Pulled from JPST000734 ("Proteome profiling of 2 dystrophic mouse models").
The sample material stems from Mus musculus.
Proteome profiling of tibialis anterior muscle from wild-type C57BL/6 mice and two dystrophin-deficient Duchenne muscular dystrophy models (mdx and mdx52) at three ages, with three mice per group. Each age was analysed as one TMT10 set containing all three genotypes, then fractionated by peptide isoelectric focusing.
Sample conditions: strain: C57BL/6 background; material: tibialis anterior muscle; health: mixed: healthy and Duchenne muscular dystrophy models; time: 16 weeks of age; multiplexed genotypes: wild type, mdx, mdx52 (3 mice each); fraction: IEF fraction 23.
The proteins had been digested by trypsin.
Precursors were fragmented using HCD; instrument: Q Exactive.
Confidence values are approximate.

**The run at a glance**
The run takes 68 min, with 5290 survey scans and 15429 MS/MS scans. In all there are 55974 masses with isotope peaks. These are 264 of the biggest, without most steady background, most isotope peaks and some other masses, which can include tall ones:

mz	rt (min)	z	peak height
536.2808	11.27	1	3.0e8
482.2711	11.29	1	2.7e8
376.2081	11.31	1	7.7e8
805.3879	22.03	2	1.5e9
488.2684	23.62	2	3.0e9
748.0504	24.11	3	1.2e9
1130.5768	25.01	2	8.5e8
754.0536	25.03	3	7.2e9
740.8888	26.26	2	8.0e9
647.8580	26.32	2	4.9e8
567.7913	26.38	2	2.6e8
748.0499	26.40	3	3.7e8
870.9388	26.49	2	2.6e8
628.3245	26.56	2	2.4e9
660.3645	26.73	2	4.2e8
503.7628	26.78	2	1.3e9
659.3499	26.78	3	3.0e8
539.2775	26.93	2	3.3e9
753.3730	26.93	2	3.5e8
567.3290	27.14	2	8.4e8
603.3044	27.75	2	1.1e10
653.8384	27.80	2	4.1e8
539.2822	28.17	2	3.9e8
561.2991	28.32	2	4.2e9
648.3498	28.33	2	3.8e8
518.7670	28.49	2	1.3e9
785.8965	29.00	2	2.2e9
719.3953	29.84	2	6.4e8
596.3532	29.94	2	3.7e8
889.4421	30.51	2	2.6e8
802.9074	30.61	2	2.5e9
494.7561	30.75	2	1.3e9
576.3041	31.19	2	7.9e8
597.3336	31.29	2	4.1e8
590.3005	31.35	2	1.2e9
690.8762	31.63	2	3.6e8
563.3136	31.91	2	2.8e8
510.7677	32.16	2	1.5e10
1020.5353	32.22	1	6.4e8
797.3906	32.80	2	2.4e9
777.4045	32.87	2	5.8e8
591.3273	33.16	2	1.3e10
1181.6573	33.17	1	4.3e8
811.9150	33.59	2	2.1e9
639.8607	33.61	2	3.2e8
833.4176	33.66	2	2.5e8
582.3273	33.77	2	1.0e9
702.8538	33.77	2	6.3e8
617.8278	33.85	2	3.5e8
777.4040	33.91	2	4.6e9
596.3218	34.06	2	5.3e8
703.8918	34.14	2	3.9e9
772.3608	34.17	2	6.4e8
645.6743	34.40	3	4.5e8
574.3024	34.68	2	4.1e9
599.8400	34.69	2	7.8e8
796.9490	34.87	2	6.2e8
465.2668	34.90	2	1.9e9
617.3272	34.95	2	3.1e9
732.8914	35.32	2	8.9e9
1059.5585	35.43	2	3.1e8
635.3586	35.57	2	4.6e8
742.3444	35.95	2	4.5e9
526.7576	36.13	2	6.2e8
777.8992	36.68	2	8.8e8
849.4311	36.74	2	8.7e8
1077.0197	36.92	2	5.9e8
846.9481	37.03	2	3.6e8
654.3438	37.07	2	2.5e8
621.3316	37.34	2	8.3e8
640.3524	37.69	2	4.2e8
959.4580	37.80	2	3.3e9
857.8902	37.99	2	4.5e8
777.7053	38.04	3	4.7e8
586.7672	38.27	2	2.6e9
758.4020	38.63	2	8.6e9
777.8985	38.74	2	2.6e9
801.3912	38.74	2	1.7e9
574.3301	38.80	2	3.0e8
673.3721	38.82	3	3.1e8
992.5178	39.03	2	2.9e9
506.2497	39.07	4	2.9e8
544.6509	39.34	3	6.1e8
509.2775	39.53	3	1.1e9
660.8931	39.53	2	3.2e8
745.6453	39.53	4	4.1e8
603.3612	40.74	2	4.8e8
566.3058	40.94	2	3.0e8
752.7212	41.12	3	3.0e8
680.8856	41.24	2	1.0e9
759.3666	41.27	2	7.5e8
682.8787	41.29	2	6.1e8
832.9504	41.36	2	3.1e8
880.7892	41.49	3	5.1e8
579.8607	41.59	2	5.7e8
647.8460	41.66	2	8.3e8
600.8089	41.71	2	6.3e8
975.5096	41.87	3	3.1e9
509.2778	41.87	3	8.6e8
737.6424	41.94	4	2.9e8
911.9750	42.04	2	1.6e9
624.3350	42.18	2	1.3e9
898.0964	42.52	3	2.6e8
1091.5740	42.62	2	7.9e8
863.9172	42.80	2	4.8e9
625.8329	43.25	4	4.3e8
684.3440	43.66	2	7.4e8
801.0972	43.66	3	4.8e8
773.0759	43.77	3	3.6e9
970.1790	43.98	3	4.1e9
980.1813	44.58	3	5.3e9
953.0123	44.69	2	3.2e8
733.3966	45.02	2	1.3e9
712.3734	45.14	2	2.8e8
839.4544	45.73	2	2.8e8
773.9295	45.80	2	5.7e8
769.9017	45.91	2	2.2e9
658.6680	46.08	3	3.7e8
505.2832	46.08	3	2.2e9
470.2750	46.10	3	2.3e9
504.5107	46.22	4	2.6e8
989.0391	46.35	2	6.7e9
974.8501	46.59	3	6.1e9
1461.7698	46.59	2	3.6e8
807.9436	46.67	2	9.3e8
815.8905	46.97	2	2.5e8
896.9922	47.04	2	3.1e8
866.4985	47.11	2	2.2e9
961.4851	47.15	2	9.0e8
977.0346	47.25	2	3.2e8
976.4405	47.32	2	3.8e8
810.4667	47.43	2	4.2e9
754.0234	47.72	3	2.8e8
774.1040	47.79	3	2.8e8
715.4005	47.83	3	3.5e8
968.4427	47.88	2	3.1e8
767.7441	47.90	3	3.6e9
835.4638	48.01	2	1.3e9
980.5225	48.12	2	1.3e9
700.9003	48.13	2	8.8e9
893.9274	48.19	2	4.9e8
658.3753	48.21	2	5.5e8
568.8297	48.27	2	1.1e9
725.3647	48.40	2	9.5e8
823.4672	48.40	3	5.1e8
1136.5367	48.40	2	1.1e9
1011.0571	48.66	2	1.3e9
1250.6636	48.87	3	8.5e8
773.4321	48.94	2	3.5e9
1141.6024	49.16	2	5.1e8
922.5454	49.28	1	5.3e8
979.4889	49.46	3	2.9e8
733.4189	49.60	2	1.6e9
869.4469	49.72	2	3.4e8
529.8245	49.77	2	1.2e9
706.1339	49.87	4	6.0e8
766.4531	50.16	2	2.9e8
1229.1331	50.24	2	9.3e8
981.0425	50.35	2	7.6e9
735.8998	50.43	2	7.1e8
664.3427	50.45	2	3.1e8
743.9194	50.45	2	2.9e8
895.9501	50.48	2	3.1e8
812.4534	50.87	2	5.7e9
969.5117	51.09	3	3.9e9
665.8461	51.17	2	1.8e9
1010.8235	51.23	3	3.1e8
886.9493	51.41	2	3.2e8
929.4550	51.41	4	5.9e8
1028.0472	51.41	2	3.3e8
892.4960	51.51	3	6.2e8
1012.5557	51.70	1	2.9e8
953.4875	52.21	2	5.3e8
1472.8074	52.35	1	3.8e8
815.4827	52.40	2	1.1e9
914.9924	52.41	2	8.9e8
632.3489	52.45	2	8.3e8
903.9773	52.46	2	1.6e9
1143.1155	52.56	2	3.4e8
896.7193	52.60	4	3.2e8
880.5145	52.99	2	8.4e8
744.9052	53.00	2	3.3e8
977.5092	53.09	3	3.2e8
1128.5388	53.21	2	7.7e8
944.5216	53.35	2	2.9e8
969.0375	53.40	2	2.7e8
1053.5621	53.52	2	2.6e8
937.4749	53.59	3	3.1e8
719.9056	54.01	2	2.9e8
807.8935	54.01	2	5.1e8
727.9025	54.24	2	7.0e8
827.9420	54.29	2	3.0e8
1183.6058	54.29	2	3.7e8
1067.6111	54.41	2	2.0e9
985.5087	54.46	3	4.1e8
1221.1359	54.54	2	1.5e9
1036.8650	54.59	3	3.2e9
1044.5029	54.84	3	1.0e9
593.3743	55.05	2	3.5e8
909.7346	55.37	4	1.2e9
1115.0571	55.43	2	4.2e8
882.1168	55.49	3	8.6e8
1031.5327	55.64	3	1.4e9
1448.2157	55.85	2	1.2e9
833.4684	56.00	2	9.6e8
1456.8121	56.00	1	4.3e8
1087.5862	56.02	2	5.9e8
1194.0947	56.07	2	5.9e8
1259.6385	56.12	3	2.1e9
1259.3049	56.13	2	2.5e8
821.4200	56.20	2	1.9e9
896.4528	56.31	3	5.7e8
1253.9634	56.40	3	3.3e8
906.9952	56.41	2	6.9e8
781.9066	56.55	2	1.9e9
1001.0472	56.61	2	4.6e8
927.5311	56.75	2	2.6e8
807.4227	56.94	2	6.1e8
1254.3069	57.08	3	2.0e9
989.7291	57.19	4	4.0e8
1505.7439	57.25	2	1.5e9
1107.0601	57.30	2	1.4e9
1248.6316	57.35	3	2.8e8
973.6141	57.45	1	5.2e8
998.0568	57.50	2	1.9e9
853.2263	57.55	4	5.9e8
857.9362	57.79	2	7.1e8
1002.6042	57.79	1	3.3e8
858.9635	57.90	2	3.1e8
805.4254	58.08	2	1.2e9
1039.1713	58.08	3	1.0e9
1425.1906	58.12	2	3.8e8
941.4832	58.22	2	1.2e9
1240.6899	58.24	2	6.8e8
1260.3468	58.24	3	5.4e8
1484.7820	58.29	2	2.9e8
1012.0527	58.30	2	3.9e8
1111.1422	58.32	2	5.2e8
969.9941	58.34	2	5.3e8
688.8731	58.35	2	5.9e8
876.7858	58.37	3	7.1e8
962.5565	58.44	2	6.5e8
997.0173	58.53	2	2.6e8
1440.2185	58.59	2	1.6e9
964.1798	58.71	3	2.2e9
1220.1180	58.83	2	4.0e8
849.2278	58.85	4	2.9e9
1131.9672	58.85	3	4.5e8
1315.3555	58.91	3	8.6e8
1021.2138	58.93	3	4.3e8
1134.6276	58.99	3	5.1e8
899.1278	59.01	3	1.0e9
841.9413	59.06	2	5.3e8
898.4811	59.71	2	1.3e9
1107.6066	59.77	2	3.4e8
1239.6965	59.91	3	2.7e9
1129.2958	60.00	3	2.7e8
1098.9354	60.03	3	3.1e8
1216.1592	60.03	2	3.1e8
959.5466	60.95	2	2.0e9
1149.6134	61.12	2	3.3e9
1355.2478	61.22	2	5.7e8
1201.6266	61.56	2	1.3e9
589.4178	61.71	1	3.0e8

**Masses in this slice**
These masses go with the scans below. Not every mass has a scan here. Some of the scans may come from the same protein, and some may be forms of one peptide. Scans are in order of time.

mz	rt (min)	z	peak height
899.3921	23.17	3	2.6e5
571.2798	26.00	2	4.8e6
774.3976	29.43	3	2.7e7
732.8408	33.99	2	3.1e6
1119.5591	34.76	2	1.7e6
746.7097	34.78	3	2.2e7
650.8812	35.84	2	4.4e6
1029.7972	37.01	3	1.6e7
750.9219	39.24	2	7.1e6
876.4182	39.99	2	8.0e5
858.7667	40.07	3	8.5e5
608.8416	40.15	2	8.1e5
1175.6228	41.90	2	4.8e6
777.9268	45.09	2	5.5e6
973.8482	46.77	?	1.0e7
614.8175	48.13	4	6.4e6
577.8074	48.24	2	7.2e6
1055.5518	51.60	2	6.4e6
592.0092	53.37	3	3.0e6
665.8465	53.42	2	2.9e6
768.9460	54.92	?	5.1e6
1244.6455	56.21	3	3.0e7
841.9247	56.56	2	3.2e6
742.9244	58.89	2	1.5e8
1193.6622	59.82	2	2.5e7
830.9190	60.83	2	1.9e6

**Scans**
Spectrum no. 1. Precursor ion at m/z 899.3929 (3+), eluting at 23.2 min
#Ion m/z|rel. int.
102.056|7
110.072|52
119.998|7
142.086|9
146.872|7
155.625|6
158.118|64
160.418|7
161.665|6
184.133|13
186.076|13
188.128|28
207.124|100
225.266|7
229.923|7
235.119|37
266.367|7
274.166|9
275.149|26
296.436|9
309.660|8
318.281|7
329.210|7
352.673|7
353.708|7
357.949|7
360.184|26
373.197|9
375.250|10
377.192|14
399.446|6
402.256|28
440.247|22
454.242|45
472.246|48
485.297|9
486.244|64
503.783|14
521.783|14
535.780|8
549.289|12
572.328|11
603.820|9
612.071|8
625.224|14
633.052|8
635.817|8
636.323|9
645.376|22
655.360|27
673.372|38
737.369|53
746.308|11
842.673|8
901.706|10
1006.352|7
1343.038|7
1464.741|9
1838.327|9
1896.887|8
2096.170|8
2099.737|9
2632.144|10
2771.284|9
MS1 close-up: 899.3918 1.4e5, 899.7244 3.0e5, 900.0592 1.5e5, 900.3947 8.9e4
What each peak is: {"102.06": "imm(E)", "110.07": "imm(H)", "402.26": "b2", "486.24": "b7 2+", "535.78": "b8 2+", "549.29": "b3", "635.82": "b10 2+", "636.32": "b4", "673.37": "b5-CH4SO", "737.37": "b5"}
Assignment: (+229.16)-TAM(+15.99)STPHVAEPAENEHDEQDEN (tentative)

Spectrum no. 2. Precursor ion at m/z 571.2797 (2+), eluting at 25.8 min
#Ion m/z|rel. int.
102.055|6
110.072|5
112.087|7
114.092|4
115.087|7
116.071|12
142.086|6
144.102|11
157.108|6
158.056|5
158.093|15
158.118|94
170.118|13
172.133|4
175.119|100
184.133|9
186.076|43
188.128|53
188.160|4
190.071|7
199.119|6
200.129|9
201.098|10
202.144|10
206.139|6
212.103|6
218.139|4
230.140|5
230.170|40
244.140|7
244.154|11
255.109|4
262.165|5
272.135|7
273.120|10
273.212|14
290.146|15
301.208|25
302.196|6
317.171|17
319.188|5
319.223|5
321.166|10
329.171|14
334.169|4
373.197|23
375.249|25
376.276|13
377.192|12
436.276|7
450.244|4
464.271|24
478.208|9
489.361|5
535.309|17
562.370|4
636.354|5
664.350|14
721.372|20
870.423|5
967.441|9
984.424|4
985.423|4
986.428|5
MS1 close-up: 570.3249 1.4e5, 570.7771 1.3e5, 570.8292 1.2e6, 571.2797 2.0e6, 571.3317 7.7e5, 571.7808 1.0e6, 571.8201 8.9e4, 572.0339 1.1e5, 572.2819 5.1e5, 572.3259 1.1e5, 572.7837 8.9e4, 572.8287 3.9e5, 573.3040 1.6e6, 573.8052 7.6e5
What each peak is: {"102.06": "imm(E)", "112.09": "imm(R-NH3)", "157.11": "y1-H2O", "158.09": "y1-NH3", "175.12": "y1", "230.17": "whole tag", "272.14": "y2-H2O", "273.12": "y2-NH3", "273.21": "a1", "290.15": "y2", "301.21": "b1", "436.28": "a2", "464.27": "b2", "478.21": "y4", "535.31": "b3", "636.35": "a4", "664.35": "b4", "721.37": "b5", "967.44": "b7"}
Assignment: (+229.16)-AYAEGMN(+0.98)R (confident)

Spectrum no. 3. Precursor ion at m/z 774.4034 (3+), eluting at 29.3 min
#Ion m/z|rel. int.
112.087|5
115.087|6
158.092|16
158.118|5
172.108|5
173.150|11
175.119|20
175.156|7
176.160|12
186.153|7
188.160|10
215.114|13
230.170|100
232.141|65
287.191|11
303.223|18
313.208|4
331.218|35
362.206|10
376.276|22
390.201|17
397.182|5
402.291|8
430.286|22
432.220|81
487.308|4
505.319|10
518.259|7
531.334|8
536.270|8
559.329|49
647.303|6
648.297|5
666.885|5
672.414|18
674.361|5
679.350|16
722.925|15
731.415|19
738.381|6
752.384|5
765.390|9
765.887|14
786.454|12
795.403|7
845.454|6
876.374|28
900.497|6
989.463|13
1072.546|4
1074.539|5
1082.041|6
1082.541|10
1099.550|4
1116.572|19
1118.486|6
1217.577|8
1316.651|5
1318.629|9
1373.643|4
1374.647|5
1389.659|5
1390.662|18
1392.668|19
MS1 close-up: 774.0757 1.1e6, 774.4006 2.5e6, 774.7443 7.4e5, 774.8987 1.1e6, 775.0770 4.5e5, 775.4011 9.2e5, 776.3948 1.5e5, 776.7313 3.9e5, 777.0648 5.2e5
What each peak is: {"230.17": "whole tag", "362.21": "a1", "376.28": "y1", "390.20": "b1", "487.31": "y2-H2O", "505.32": "y2", "518.26": "b2", "647.30": "b3", "722.93": "y8 2+", "731.42": "y4", "738.38": "b9 2+", "795.40": "b10 2+", "845.45": "y5", "876.37": "b6", "989.46": "b7"}
Assignment: (+229.16)-C(+57.02)QEGGDIK(+229.16)ENPEEK(+229.16) with an M+1 precursor (fairly confident)

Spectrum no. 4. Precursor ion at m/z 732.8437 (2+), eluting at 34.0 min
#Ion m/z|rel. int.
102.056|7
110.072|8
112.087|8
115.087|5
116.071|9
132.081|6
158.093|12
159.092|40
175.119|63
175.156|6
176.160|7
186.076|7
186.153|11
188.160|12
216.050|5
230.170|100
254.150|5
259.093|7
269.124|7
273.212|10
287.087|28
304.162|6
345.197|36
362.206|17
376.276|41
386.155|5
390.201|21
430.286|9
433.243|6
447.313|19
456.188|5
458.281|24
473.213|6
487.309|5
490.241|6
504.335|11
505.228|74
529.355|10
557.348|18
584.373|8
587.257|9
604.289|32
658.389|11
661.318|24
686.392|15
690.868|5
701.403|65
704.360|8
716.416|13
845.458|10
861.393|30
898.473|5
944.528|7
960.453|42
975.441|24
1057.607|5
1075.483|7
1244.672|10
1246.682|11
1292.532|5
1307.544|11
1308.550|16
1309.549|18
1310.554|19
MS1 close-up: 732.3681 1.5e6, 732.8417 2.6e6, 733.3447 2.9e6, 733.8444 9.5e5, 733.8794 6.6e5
What each peak is: {"102.06": "imm(E)", "112.09": "imm(R-NH3)", "158.09": "y1-NH3", "159.09": "imm(W)", "175.12": "y1", "230.17": "whole tag", "304.16": "y2", "362.21": "a1", "390.20": "b1", "473.21": "y3-NH3", "490.24": "y3", "505.23": "b2", "587.26": "y4-NH3", "661.32": "b4", "861.39": "b6", "960.45": "y8", "975.44": "b7", "1075.48": "y9"}
Assignment: (+229.16)-C(+57.02)DVGAENWQ(+0.98)R (confident)

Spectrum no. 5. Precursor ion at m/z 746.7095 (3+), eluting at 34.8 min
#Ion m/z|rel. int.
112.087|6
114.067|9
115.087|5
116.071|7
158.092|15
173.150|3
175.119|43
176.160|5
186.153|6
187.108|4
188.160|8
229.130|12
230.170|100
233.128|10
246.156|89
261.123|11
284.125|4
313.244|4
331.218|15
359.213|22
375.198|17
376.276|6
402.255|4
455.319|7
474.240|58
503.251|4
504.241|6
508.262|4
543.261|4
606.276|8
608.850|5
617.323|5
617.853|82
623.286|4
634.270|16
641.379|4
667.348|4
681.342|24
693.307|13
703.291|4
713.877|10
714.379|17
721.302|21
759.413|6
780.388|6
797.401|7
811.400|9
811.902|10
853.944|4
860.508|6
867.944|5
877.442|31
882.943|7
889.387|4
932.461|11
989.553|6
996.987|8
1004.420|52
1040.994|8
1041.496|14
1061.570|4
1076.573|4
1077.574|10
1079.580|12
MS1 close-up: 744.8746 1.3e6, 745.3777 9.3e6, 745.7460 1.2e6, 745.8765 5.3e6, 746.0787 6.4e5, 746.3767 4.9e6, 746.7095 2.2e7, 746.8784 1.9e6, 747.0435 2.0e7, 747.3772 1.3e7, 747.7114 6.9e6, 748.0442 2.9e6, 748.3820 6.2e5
What each peak is: {"112.09": "imm(R-NH3)", "158.09": "y1-NH3", "175.12": "y1", "229.13": "y2-NH3", "230.17": "whole tag", "233.13": "int. PY-CO", "246.16": "y2", "261.12": "int. PY", "284.13": "int. PAD", "331.22": "a1", "359.21": "b1", "375.20": "y3", "455.32": "int. K(+229.16)P", "474.24": "b2", "503.25": "int. PYIE", "504.24": "y4", "606.28": "a3", "608.85": "y8-H2O 2+", "617.32": "y5", "617.85": "y8 2+", "634.27": "b3", "641.38": "int. PADK(+229.16)", "681.34": "b8 2+", "693.31": "a4", "703.29": "b4-H2O", "721.30": "b4", "759.41": "y11 2+", "780.39": "y6", "811.40": "b10 2+", "811.90": "b10 2+ 13C", "867.94": "b11 2+", "877.44": "y7", "882.94": "y13 2+", "889.39": "b6", "932.46": "b12 2+", "996.99": "b13 2+", "1004.42": "b7"}
Assignment: (+229.16)-EDC(+57.02)SPADK(+229.16)PYIEEAR (confident)

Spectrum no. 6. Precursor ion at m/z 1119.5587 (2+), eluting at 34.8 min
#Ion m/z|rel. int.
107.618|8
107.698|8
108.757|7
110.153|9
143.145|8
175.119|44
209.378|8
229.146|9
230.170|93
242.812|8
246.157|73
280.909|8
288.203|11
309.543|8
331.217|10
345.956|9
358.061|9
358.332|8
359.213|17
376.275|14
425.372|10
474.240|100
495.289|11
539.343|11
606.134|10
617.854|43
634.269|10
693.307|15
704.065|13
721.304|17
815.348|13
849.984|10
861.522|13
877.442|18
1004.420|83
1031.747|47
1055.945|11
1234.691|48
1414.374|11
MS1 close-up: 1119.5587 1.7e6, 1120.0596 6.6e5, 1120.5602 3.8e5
The same neutral mass as scan 5, in a different charge state and at about the same time. The peaks in common include scan 5's b2, b3, b4, b7, y1, y2, y7 and y8 2+.
What each peak is: {"175.12": "y1", "230.17": "whole tag", "246.16": "y2", "331.22": "a1", "359.21": "b1", "474.24": "b2", "617.85": "y8 2+", "634.27": "b3", "693.31": "a4", "721.30": "b4", "877.44": "y7", "1004.42": "b7", "1234.69": "y8"}
Assignment: (+229.16)-EDC(+57.02)SPADK(+229.16)PYIEEAR (confident)

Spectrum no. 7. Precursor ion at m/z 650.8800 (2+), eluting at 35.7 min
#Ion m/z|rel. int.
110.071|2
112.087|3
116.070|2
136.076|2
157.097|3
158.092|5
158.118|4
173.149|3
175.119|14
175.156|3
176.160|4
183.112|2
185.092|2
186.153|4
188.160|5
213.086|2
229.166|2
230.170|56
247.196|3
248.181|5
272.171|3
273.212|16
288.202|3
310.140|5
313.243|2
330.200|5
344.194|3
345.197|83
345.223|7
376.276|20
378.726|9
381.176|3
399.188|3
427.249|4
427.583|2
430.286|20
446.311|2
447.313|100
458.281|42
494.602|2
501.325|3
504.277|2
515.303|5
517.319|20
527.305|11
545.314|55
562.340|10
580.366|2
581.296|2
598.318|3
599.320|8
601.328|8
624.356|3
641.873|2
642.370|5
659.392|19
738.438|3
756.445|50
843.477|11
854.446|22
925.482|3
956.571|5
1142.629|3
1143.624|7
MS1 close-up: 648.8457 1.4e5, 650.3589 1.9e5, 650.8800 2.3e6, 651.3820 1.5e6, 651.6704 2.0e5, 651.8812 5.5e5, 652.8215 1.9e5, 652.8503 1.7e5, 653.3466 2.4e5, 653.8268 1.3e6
What each peak is: {"157.10": "int. SP-CO", "185.09": "int. SP", "213.09": "int. PN(+0.98)", "230.17": "whole tag", "310.14": "int. PPN(+0.98)", "330.20": "y4 2+", "345.20": "b1", "376.28": "y1", "378.73": "y5 2+", "381.18": "int. PPN(+0.98)A", "430.29": "a2", "447.31": "y2", "458.28": "b2", "517.32": "a3", "527.31": "b3-H2O", "545.31": "b3", "562.34": "y3", "624.36": "b4-H2O", "641.87": "p-H2O 2+", "642.37": "b4", "659.39": "y4", "756.45": "y5", "843.48": "y6", "854.45": "b6", "925.48": "b7"}
Assignment: (+229.16)-DLSPPN(+0.98)AK(+229.16) (confident)

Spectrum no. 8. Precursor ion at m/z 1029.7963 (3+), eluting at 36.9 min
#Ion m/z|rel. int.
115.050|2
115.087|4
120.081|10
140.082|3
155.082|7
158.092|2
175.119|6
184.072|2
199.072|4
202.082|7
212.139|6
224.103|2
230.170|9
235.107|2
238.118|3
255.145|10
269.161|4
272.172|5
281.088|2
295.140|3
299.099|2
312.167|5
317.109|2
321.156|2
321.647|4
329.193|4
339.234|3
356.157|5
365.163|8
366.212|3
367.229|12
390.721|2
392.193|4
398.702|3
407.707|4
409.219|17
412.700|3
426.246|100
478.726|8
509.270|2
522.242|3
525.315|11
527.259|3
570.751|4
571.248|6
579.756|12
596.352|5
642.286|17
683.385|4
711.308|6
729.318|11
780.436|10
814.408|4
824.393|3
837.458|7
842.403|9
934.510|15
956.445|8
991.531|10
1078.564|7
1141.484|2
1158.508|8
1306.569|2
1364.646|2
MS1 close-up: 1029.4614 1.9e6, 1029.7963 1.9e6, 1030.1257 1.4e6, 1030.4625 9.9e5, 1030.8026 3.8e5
What each peak is: {"115.05": "int. GG", "120.08": "imm(F)", "155.08": "int. GP", "158.09": "y1-NH3", "175.12": "y1", "184.07": "int. NS-H2O", "202.08": "int. NS", "230.17": "whole tag", "255.15": "y2-NH3", "272.17": "y2", "299.10": "int. NSD-H2O", "312.17": "y3-NH3", "317.11": "int. NSD", "321.65": "b3 2+", "329.19": "y3", "339.23": "a1", "356.16": "b4-H2O 2+", "365.16": "b4 2+", "367.23": "b1", "390.72": "y8 2+", "409.22": "y4-NH3", "412.70": "b5-H2O 2+", "426.25": "y4", "478.73": "b6 2+", "509.27": "int. PGPSAV", "522.24": "b7 2+", "525.32": "y5", "527.26": "b2", "570.75": "b8-H2O 2+", "571.25": "b8-NH3 2+", "579.76": "b8 2+", "596.35": "y6", "642.29": "b3", "683.39": "y7", "711.31": "b4-H2O", "729.32": "b4", "780.44": "y8", "814.41": "a5", "824.39": "b5-H2O", "837.46": "y9", "842.40": "b5", "934.51": "y10", "956.45": "b6", "991.53": "y11", "1078.56": "y12", "1141.48": "b8-NH3", "1158.51": "b8", "1364.65": "y16"}
Assignment: (+229.16)-HC(+57.02)DSINSDFGSESGGGGDSGPGPSAVPGPR with an M+1 precursor (confident)

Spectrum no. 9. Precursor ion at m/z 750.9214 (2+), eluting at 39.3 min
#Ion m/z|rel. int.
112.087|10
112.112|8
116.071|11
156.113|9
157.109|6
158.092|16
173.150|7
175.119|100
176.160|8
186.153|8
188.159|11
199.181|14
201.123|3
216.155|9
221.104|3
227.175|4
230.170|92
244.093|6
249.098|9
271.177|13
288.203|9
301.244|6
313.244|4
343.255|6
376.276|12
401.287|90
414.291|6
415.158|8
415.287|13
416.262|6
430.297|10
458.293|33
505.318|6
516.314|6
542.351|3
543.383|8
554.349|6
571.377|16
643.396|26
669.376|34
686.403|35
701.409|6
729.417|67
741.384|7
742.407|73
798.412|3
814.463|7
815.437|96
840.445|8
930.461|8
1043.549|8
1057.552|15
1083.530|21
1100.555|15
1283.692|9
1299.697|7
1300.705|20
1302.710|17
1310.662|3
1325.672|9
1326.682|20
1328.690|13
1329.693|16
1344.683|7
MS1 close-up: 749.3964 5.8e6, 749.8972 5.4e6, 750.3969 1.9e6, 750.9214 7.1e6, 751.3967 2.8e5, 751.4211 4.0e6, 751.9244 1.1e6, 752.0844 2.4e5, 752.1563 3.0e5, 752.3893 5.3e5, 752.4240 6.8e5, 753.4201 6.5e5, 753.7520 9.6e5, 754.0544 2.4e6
What each peak is: nothing assigned
Assignment: no reliable match

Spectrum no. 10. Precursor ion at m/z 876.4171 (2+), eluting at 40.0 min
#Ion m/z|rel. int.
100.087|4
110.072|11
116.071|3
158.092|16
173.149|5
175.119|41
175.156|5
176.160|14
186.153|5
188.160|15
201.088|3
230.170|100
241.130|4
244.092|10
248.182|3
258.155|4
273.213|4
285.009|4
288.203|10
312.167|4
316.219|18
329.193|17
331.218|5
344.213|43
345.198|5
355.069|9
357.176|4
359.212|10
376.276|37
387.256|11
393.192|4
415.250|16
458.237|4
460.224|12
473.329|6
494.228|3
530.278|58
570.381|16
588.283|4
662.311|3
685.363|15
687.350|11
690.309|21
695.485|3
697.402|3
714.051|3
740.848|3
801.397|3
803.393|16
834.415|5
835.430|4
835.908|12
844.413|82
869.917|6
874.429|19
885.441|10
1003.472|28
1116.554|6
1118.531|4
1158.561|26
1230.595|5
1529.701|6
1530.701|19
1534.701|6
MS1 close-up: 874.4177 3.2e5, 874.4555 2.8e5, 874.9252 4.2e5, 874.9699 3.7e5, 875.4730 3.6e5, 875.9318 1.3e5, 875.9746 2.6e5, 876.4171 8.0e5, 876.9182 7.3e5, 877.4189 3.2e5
What each peak is: {"158.09": "y1-NH3", "175.12": "y1", "230.17": "whole tag", "258.16": "y2-CH4SO", "316.22": "a1", "329.19": "y3-CH4SO", "344.21": "b1", "357.18": "int. ELN", "387.26": "a2", "393.19": "y3", "415.25": "b2", "458.24": "y4-CH4SO", "530.28": "b3", "662.31": "a4", "685.36": "y6-CH4SO", "690.31": "b4", "803.39": "b5", "844.41": "p-CH4SO 2+", "874.43": "b6", "885.44": "y8-CH4SO", "1003.47": "b7", "1116.55": "b8", "1158.56": "y10-CH4SO", "1230.60": "b9"}
Assignment: (+229.16)-NADC(+57.02)LAELNEAM(+15.99)R (confident)

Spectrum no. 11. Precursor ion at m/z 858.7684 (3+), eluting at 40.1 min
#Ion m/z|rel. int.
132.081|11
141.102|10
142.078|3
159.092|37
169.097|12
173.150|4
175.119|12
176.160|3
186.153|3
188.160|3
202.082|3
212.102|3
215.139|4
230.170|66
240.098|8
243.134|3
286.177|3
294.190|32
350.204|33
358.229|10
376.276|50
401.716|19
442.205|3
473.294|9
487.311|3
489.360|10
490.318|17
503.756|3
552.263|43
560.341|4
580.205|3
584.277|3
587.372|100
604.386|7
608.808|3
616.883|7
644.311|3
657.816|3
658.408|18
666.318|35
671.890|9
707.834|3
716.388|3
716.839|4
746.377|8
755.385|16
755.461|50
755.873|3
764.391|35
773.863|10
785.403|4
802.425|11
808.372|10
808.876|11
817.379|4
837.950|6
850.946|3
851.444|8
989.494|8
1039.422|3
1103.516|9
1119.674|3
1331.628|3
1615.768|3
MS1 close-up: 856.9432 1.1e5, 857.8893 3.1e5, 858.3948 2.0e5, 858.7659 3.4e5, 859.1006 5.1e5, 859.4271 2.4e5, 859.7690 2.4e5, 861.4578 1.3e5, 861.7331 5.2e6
What each peak is: {"141.10": "int. PA-CO", "159.09": "imm(W)", "169.10": "int. PA", "202.08": "int. NS", "212.10": "int. PN", "230.17": "whole tag", "294.19": "y3 2+", "376.28": "y1", "401.72": "b5 2+", "473.29": "y2-NH3", "490.32": "y2", "552.26": "b8 2+", "587.37": "y3", "608.81": "b9 2+", "658.41": "y4", "666.32": "b10 2+", "707.83": "b11-H2O 2+", "716.84": "b11 2+", "755.46": "y5", "773.86": "b12 2+", "785.40": "b5-NH3", "802.43": "b5", "808.37": "b13-H2O 2+", "808.88": "b13-H2O 2+ 13C", "817.38": "b13 2+", "1103.52": "b8", "1331.63": "b10"}
Assignment: (+229.16)-TRAEDEGDLDTNSWPAPNK(+229.16) (confident)

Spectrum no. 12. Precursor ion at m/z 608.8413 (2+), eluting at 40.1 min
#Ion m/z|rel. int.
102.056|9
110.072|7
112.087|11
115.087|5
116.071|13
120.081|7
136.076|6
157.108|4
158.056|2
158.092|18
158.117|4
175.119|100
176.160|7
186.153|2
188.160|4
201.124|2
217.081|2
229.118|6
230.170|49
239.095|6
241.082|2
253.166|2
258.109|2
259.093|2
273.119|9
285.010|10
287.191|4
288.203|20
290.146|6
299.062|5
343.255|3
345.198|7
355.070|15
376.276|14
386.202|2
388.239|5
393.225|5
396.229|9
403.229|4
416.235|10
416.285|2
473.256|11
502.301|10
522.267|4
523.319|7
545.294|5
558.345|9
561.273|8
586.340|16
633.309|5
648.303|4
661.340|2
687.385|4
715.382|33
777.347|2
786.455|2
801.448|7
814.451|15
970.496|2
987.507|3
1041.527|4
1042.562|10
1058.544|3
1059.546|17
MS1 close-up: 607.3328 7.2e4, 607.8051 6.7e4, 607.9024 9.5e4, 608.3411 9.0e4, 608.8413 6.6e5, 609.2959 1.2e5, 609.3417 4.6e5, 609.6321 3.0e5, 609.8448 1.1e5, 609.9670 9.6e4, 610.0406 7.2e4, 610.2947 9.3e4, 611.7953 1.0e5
What each peak is: {"102.06": "imm(E)", "112.09": "imm(R-NH3)", "157.11": "y1-H2O", "158.09": "y1-NH3", "175.12": "y1", "201.12": "int. EV-CO", "229.12": "int. EV", "230.17": "whole tag", "273.12": "y2-NH3", "287.19": "b1", "290.15": "y2", "386.20": "y3-NH3", "388.24": "a2", "403.23": "y3", "416.24": "b2", "473.26": "b3", "502.30": "y4", "558.35": "a4", "586.34": "b4", "687.39": "a5", "715.38": "b5", "786.46": "a6", "801.45": "y7", "814.45": "b6", "1042.56": "b8"}
Assignment: (+229.16)-GEGIEVLDR (confident)
Apparently also in the isolation window: (+229.16)-DTDSEEEIREAFR (3+, m/z 609.30): y3 393.23, y4 522.27, b3 561.27, b4 648.30, b5 777.35

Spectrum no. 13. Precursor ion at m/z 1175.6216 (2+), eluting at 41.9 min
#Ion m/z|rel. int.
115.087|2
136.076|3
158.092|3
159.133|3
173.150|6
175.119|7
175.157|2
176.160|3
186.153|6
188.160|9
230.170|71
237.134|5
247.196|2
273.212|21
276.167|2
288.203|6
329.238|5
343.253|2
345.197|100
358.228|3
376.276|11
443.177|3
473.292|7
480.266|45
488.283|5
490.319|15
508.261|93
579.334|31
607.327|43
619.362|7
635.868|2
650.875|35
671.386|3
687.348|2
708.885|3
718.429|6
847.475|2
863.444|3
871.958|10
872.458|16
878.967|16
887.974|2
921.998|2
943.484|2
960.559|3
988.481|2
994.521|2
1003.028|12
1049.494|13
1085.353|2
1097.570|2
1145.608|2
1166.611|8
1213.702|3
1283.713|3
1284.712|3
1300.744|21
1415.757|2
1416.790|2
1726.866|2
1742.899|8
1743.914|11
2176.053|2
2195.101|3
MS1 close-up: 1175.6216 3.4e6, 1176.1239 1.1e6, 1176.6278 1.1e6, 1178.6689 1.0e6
What each peak is: {"136.08": "imm(Y)", "230.17": "whole tag", "345.20": "b1", "376.28": "y1", "443.18": "int. PTED", "473.29": "y2-NH3", "480.27": "a2", "490.32": "y2", "508.26": "b2", "579.33": "a3", "607.33": "b3", "619.36": "y3", "650.88": "y9 2+", "718.43": "y4", "847.48": "y5", "863.44": "y13-NH3 2+", "871.96": "y13 2+", "872.46": "y13 2+ 13C", "960.56": "y6", "994.52": "y15-NH3 2+", "1003.03": "y15 2+", "1049.49": "b7", "1166.61": "p-NH3 2+", "1213.70": "y8", "1283.71": "y9-NH3", "1284.71": "y9-NH3 13C", "1300.74": "y9", "1415.76": "y10", "1742.90": "y13", "1743.91": "y13 13C"}
Assignment: (+229.16)-DYVPTEDSPRLEVENK(+229.16) with an M+1 precursor (confident)

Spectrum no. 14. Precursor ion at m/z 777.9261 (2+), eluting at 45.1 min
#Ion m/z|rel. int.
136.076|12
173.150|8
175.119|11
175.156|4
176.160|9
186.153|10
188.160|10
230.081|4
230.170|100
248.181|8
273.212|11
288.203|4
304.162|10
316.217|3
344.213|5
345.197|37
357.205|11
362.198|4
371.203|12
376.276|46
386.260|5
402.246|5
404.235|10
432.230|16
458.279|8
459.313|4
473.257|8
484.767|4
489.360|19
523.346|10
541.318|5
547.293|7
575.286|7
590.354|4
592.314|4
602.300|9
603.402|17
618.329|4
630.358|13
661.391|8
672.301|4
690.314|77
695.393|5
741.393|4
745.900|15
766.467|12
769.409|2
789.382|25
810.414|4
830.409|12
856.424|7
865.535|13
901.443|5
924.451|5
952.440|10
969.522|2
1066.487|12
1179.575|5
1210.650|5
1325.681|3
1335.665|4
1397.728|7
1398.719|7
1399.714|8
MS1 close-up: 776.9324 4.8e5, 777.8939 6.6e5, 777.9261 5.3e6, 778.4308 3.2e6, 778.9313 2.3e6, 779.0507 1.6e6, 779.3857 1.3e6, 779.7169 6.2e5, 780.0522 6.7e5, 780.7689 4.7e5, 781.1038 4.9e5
What each peak is: {"136.08": "imm(Y)", "230.17": "whole tag", "345.20": "b1", "376.28": "y1", "404.24": "a2", "432.23": "b2", "489.36": "y2", "547.29": "a3", "575.29": "b3", "603.40": "y3", "672.30": "b4-H2O", "690.31": "b4", "766.47": "y4", "769.41": "p-NH3 2+", "789.38": "b5", "865.54": "y5", "924.45": "a6", "952.44": "b6", "1066.49": "b7", "1179.58": "b8", "1210.65": "y8"}
Assignment: (+229.16)-DSE(+14.02)DVYNLK(+229.16) (fairly confident)

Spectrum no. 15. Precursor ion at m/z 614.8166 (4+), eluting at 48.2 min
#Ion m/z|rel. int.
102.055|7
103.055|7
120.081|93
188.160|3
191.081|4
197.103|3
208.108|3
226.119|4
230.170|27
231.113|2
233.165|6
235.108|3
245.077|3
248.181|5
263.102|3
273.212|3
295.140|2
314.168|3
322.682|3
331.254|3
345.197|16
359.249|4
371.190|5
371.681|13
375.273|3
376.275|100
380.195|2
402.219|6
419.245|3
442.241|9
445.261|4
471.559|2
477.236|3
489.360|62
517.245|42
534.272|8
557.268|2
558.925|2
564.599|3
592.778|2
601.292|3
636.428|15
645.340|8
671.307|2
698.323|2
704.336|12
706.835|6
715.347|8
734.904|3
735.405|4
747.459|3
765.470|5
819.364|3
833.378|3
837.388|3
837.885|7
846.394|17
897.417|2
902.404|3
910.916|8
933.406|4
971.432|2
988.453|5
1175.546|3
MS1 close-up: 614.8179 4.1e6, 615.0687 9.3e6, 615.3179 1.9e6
What each peak is: {"102.06": "imm(E)", "120.08": "imm(F)", "230.17": "whole tag", "235.11": "int. DF-CO", "245.08": "int. DE", "263.10": "int. DF", "314.17": "b4-H2O 2+", "359.25": "y1-NH3", "371.19": "b5-H2O 2+", "371.68": "b5-NH3 2+", "376.28": "y1", "380.20": "b5 2+", "442.24": "int. DGRI", "477.24": "b11 3+", "489.36": "y2", "564.60": "b13 3+", "592.78": "b9-NH3 2+", "601.29": "b9 2+", "636.43": "y3", "645.34": "b4", "706.84": "b11-NH3 2+", "715.35": "b11 2+", "734.90": "y10 2+", "735.41": "y10 2+ 13C", "747.46": "y4-H2O", "765.47": "y4", "837.39": "b13-H2O 2+", "837.89": "b13-NH3 2+", "846.39": "b13 2+", "902.40": "b14-NH3 2+", "910.92": "b14 2+", "971.43": "b7-NH3", "988.45": "b7"}
Assignment: DGDK(+229.16)NNDGRIDFDEFLK(+229.16) (confident)

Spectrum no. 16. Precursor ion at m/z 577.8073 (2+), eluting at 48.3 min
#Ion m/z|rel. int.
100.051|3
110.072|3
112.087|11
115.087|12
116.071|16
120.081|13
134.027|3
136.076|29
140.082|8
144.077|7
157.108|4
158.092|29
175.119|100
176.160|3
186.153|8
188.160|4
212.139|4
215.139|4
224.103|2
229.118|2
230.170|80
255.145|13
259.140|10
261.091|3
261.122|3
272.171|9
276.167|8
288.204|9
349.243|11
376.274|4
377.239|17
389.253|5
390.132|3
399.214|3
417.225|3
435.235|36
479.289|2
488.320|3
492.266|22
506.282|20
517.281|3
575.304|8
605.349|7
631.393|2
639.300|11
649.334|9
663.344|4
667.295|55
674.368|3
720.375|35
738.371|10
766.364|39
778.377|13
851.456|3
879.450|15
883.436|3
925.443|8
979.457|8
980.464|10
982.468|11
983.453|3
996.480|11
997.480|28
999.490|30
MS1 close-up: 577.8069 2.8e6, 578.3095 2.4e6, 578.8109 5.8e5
What each peak is: {"112.09": "imm(R-NH3)", "120.08": "imm(F)", "136.08": "imm(Y)", "157.11": "y1-H2O", "158.09": "y1-NH3", "175.12": "y1", "230.17": "whole tag", "255.15": "y2-NH3", "272.17": "y2", "349.24": "a1", "377.24": "b1", "417.23": "y3-H2O", "435.24": "y3", "492.27": "b2", "605.35": "b3", "663.34": "y5", "720.38": "b4", "778.38": "y6", "883.44": "b5"}
Assignment: (+229.16)-FDLDYPR (confident)

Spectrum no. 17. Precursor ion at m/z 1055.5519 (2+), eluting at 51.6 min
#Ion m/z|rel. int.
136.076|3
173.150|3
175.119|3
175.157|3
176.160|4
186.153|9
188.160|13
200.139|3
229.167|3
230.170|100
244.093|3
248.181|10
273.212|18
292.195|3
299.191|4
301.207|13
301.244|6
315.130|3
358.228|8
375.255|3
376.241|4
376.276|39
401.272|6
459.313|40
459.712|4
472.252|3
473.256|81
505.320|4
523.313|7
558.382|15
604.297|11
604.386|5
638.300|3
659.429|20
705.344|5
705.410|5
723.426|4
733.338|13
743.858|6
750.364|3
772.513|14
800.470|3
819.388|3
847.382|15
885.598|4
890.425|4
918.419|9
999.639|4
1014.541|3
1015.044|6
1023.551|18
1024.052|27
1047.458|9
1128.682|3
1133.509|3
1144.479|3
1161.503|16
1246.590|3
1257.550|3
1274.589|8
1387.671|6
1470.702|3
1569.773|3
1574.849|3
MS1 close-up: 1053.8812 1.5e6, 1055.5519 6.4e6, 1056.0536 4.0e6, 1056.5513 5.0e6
What each peak is: {"230.17": "whole tag", "244.09": "int. EN", "273.21": "a1", "301.21": "b1", "315.13": "int. ENA", "358.23": "b2", "376.28": "y1", "459.31": "y2-CH4SO", "473.26": "b3", "523.31": "y2", "558.38": "y3-CH4SO", "604.30": "b4", "659.43": "y4-CH4SO", "705.34": "a5", "705.41": "y4-H2O", "723.43": "y4", "733.34": "b5", "772.51": "y5-CH4SO", "819.39": "a6", "847.38": "b6", "885.60": "y6-CH4SO", "890.43": "a7", "918.42": "b7", "999.64": "y7-CH4SO", "1023.55": "p-CH4SO 2+", "1024.05": "p-CH4SO 2+ 13C", "1047.46": "b8", "1128.68": "y8-CH4SO", "1133.51": "a9", "1144.48": "b9-NH3", "1161.50": "b9", "1246.59": "a10", "1257.55": "b10-NH3", "1274.59": "b10", "1387.67": "b11", "1470.70": "b12-H2O", "1569.77": "b13-H2O"}
Assignment: (+229.16)-AGDMENAENILTVM(+15.99)K(+229.16) (confident)

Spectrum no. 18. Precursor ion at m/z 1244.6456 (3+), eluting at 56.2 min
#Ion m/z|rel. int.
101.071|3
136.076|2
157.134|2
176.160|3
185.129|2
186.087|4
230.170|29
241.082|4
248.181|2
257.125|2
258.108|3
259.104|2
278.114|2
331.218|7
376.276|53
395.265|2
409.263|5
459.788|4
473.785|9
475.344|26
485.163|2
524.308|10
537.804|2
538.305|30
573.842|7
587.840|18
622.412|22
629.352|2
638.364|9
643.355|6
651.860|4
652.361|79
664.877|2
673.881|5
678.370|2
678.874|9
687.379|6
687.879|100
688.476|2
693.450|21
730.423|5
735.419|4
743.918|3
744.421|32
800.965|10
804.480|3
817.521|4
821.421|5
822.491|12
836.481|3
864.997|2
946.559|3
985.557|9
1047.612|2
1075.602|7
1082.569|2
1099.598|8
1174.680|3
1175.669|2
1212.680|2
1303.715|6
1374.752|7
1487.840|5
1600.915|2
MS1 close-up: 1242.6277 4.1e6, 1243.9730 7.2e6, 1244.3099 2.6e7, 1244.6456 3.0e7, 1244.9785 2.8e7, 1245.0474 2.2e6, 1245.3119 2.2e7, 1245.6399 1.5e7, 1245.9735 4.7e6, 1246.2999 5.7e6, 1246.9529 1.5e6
What each peak is: nothing assigned
Assignment: none found

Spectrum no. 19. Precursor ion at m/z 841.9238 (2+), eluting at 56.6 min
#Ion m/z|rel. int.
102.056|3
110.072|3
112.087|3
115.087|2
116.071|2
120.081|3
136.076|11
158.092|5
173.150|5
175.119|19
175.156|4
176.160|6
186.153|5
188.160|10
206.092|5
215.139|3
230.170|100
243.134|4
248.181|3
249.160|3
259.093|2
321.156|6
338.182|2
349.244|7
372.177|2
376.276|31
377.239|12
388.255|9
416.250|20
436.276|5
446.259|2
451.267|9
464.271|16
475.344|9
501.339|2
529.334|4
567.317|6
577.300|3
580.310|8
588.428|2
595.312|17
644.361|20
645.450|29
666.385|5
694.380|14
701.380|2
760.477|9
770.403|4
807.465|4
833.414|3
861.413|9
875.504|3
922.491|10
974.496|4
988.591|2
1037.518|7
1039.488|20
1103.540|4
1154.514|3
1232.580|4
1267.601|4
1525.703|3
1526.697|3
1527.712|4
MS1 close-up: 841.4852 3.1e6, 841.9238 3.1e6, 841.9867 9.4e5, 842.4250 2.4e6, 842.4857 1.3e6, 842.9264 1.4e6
What each peak is: {"102.06": "imm(E)", "112.09": "imm(R-NH3)", "136.08": "imm(Y)", "158.09": "y1-NH3", "175.12": "y1", "230.17": "whole tag", "321.16": "y2-NH3", "338.18": "y2", "372.18": "int. LEE", "388.26": "a1", "416.25": "b1", "451.27": "y3", "501.34": "a2", "529.33": "b2", "580.31": "y4", "644.36": "b3", "701.38": "b4", "833.41": "p-NH3 2+", "861.41": "b5", "974.50": "b6", "1039.49": "y8", "1103.54": "b7", "1154.51": "y9", "1232.58": "b8", "1267.60": "y10"}
Assignment: (+229.16)-WIDGC(+57.02)LEELYR (confident)

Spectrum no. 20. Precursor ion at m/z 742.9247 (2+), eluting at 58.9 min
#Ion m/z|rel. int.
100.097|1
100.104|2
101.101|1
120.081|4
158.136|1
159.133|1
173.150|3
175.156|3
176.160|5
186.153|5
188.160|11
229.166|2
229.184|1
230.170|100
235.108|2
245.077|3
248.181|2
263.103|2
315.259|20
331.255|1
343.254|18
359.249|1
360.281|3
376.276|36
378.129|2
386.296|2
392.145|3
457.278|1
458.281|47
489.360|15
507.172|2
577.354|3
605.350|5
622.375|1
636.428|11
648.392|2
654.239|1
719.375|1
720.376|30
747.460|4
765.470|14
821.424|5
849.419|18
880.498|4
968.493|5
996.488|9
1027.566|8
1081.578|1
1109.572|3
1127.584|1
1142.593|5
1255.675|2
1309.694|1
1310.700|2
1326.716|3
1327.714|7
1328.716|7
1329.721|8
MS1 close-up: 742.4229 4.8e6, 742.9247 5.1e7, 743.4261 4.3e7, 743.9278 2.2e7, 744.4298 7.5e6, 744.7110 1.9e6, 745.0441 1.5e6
Against scan 15, this peptide measures about 971.40 Da lighter. Shared peaks include that scan's y1, y2, y3 and y4.
What each peak is: {"120.08": "imm(F)", "230.17": "whole tag", "235.11": "int. DF-CO", "245.08": "int. DE", "263.10": "int. DF", "315.26": "a1", "343.25": "b1", "359.25": "y1-NH3", "376.28": "y1", "378.13": "int. DFD", "392.15": "int. FDE", "458.28": "b2", "489.36": "y2", "507.17": "int. DFDE", "577.35": "a3", "605.35": "b3", "636.43": "y3", "720.38": "b4", "747.46": "y4-H2O", "765.47": "y4", "821.42": "a5", "849.42": "b5", "880.50": "y5", "968.49": "a6", "996.49": "b6", "1027.57": "y6", "1081.58": "a7", "1109.57": "b7", "1142.59": "y7"}
Assignment: (+229.16)-IDFDEFLK(+229.16) (confident)

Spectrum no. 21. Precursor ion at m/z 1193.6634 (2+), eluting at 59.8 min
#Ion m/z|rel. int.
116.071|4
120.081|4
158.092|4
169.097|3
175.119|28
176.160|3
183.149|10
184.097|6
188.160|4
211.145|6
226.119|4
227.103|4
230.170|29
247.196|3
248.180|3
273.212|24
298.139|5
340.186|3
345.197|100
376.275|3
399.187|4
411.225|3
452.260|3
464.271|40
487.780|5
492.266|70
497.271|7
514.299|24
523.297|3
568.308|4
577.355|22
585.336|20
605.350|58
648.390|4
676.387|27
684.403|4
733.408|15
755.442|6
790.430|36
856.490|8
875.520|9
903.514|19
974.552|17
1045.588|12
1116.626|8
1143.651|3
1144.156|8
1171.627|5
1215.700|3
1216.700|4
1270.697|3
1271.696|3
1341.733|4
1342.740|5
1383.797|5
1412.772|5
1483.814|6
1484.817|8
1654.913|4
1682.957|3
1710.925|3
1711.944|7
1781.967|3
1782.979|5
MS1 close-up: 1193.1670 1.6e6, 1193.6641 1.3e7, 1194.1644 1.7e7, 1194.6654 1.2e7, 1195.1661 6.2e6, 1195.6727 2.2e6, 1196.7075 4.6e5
What each peak is: {"120.08": "imm(F)", "158.09": "y1-NH3", "169.10": "int. AP", "175.12": "y1", "183.15": "int. PI-CO", "211.15": "int. PI", "230.17": "whole tag", "340.19": "int. PIE", "345.20": "b1", "411.23": "int. APIE", "464.27": "a2", "492.27": "b2", "497.27": "y4-NH3", "514.30": "y4", "568.31": "y5-NH3", "577.36": "a3", "585.34": "y5", "605.35": "b3", "648.39": "a4", "676.39": "b4", "684.40": "y6", "733.41": "b5", "755.44": "y7", "790.43": "b6", "856.49": "y8", "875.52": "a7", "903.51": "b7", "974.55": "b8", "1045.59": "b9", "1116.63": "b10", "1171.63": "y10", "1215.70": "b11", "1216.70": "b11 13C", "1270.70": "y11", "1271.70": "y11 13C", "1341.73": "y12", "1342.74": "y12 13C", "1412.77": "y13", "1483.81": "y14", "1484.82": "y14 13C", "1710.93": "y17", "1781.97": "y18", "1782.98": "y18 13C"}
Assignment: (+229.16)-DFLAGGIAAAVSK(+100.02)TAVAPIER (fairly confident)

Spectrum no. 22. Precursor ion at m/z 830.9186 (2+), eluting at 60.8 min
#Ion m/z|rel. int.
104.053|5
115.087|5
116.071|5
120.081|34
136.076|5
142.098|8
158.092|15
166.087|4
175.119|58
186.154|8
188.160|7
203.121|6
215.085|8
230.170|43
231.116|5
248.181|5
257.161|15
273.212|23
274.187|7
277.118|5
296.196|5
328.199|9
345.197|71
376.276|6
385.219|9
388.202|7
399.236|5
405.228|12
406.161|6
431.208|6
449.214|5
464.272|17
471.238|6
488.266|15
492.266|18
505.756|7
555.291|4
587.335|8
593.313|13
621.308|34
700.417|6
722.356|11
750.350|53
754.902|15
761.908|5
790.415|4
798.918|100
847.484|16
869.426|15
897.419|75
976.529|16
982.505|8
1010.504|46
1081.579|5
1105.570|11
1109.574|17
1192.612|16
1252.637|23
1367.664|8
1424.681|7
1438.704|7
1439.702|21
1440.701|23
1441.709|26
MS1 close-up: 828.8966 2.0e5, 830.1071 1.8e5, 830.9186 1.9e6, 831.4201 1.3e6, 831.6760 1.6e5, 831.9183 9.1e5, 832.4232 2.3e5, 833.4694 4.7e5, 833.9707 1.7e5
What each peak is: {"104.05": "imm(M)", "120.08": "imm(F)", "158.09": "y1-NH3", "175.12": "y1", "203.12": "int. MV-CO", "230.17": "whole tag", "231.12": "int. MV", "257.16": "y2-NH3", "274.19": "y2", "277.12": "int. FE", "345.20": "b1", "388.20": "y3-NH3", "405.23": "y3", "406.16": "int. FEE", "464.27": "a2", "488.27": "y4-CH4SO", "492.27": "b2", "587.34": "y5-CH4SO", "593.31": "a3", "621.31": "b3", "700.42": "y6-CH4SO", "722.36": "a4", "750.35": "b4", "798.92": "p-CH4SO 2+", "847.48": "y7-CH4SO", "869.43": "a5", "897.42": "b5", "976.53": "y8-CH4SO", "982.51": "a6", "1010.50": "b6", "1081.58": "a7", "1105.57": "y9-CH4SO", "1109.57": "b7", "1192.61": "b8-CH4SO", "1252.64": "y10-CH4SO"}
Assignment: (+229.16)-DFEEFLVM(+15.99)MVR (confident)

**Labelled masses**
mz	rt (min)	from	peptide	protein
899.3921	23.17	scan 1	(+229.16)-TAM(+15.99)STPHVAEPAENEHDEQDEN (uncertain)	Msn, if the peptide is right
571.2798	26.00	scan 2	(+229.16)-AYAEGMN(+0.98)R	Cs
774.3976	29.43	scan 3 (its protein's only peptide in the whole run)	(+229.16)-C(+57.02)QEGGDIK(+229.16)ENPEEK(+229.16) with an M+1 precursor	Jph1 (rests on one peptide)
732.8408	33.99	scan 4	(+229.16)-C(+57.02)DVGAENWQ(+0.98)R	Myom1
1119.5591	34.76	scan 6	(+229.16)-EDC(+57.02)SPADK(+229.16)PYIEEAR	Cmbl
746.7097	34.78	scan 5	(+229.16)-EDC(+57.02)SPADK(+229.16)PYIEEAR	Cmbl
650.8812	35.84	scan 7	(+229.16)-DLSPPN(+0.98)AK(+229.16)	Mylk2
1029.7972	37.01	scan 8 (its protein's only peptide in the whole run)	(+229.16)-HC(+57.02)DSINSDFGSESGGGGDSGPGPSAVPGPR with an M+1 precursor	Nek9 (rests on one peptide)
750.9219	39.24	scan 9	unassigned	-
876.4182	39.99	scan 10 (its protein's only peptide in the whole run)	(+229.16)-NADC(+57.02)LAELNEAM(+15.99)R	Irf2bp1 (rests on one peptide)
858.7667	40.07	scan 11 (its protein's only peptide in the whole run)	(+229.16)-TRAEDEGDLDTNSWPAPNK(+229.16)	Smg8 (rests on one peptide)
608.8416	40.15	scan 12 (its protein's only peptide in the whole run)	(+229.16)-GEGIEVLDR	Ppfibp1 (rests on one peptide)
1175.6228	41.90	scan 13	(+229.16)-DYVPTEDSPRLEVENK(+229.16) with an M+1 precursor	Myom1
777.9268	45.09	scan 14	(+229.16)-DSE(+14.02)DVYNLK(+229.16)	Cmbl
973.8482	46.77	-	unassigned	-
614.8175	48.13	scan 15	DGDK(+229.16)NNDGRIDFDEFLK(+229.16)	Tnnc2
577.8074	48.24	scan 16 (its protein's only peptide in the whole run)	(+229.16)-FDLDYPR	Akap9 (rests on one peptide)
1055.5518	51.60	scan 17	(+229.16)-AGDMENAENILTVM(+15.99)K(+229.16)	Lrpprc
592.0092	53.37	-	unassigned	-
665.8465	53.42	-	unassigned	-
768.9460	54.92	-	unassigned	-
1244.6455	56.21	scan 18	unassigned	-
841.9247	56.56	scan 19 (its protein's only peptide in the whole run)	(+229.16)-WIDGC(+57.02)LEELYR	Ppp1r14a (rests on one peptide)
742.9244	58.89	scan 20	(+229.16)-IDFDEFLK(+229.16)	Tnnc2
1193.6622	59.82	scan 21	(+229.16)-DFLAGGIAAAVSK(+100.02)TAVAPIER	Slc25a4
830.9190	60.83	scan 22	(+229.16)-DFEEFLVM(+15.99)MVR	Tnnc2

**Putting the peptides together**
- Scans 4 and 13: 2 peptides of Myomesin-1 (Myom1, Q62234). These scans cover residues 656-665 and 1156-1171 of its 1667 residues.
- Scans 5, 6 and 14: 2 peptides of Carboxymethylenebutenolidase homolog (Cmbl, Q8R1G2). These scans cover residues 160-168 and 220-234 of its 245 residues.
- Scans 15, 20 and 22: 3 peptides of Troponin C, skeletal muscle (Tnnc2, P20801). These scans cover residues 72-82 and 138-154 of its 160 residues.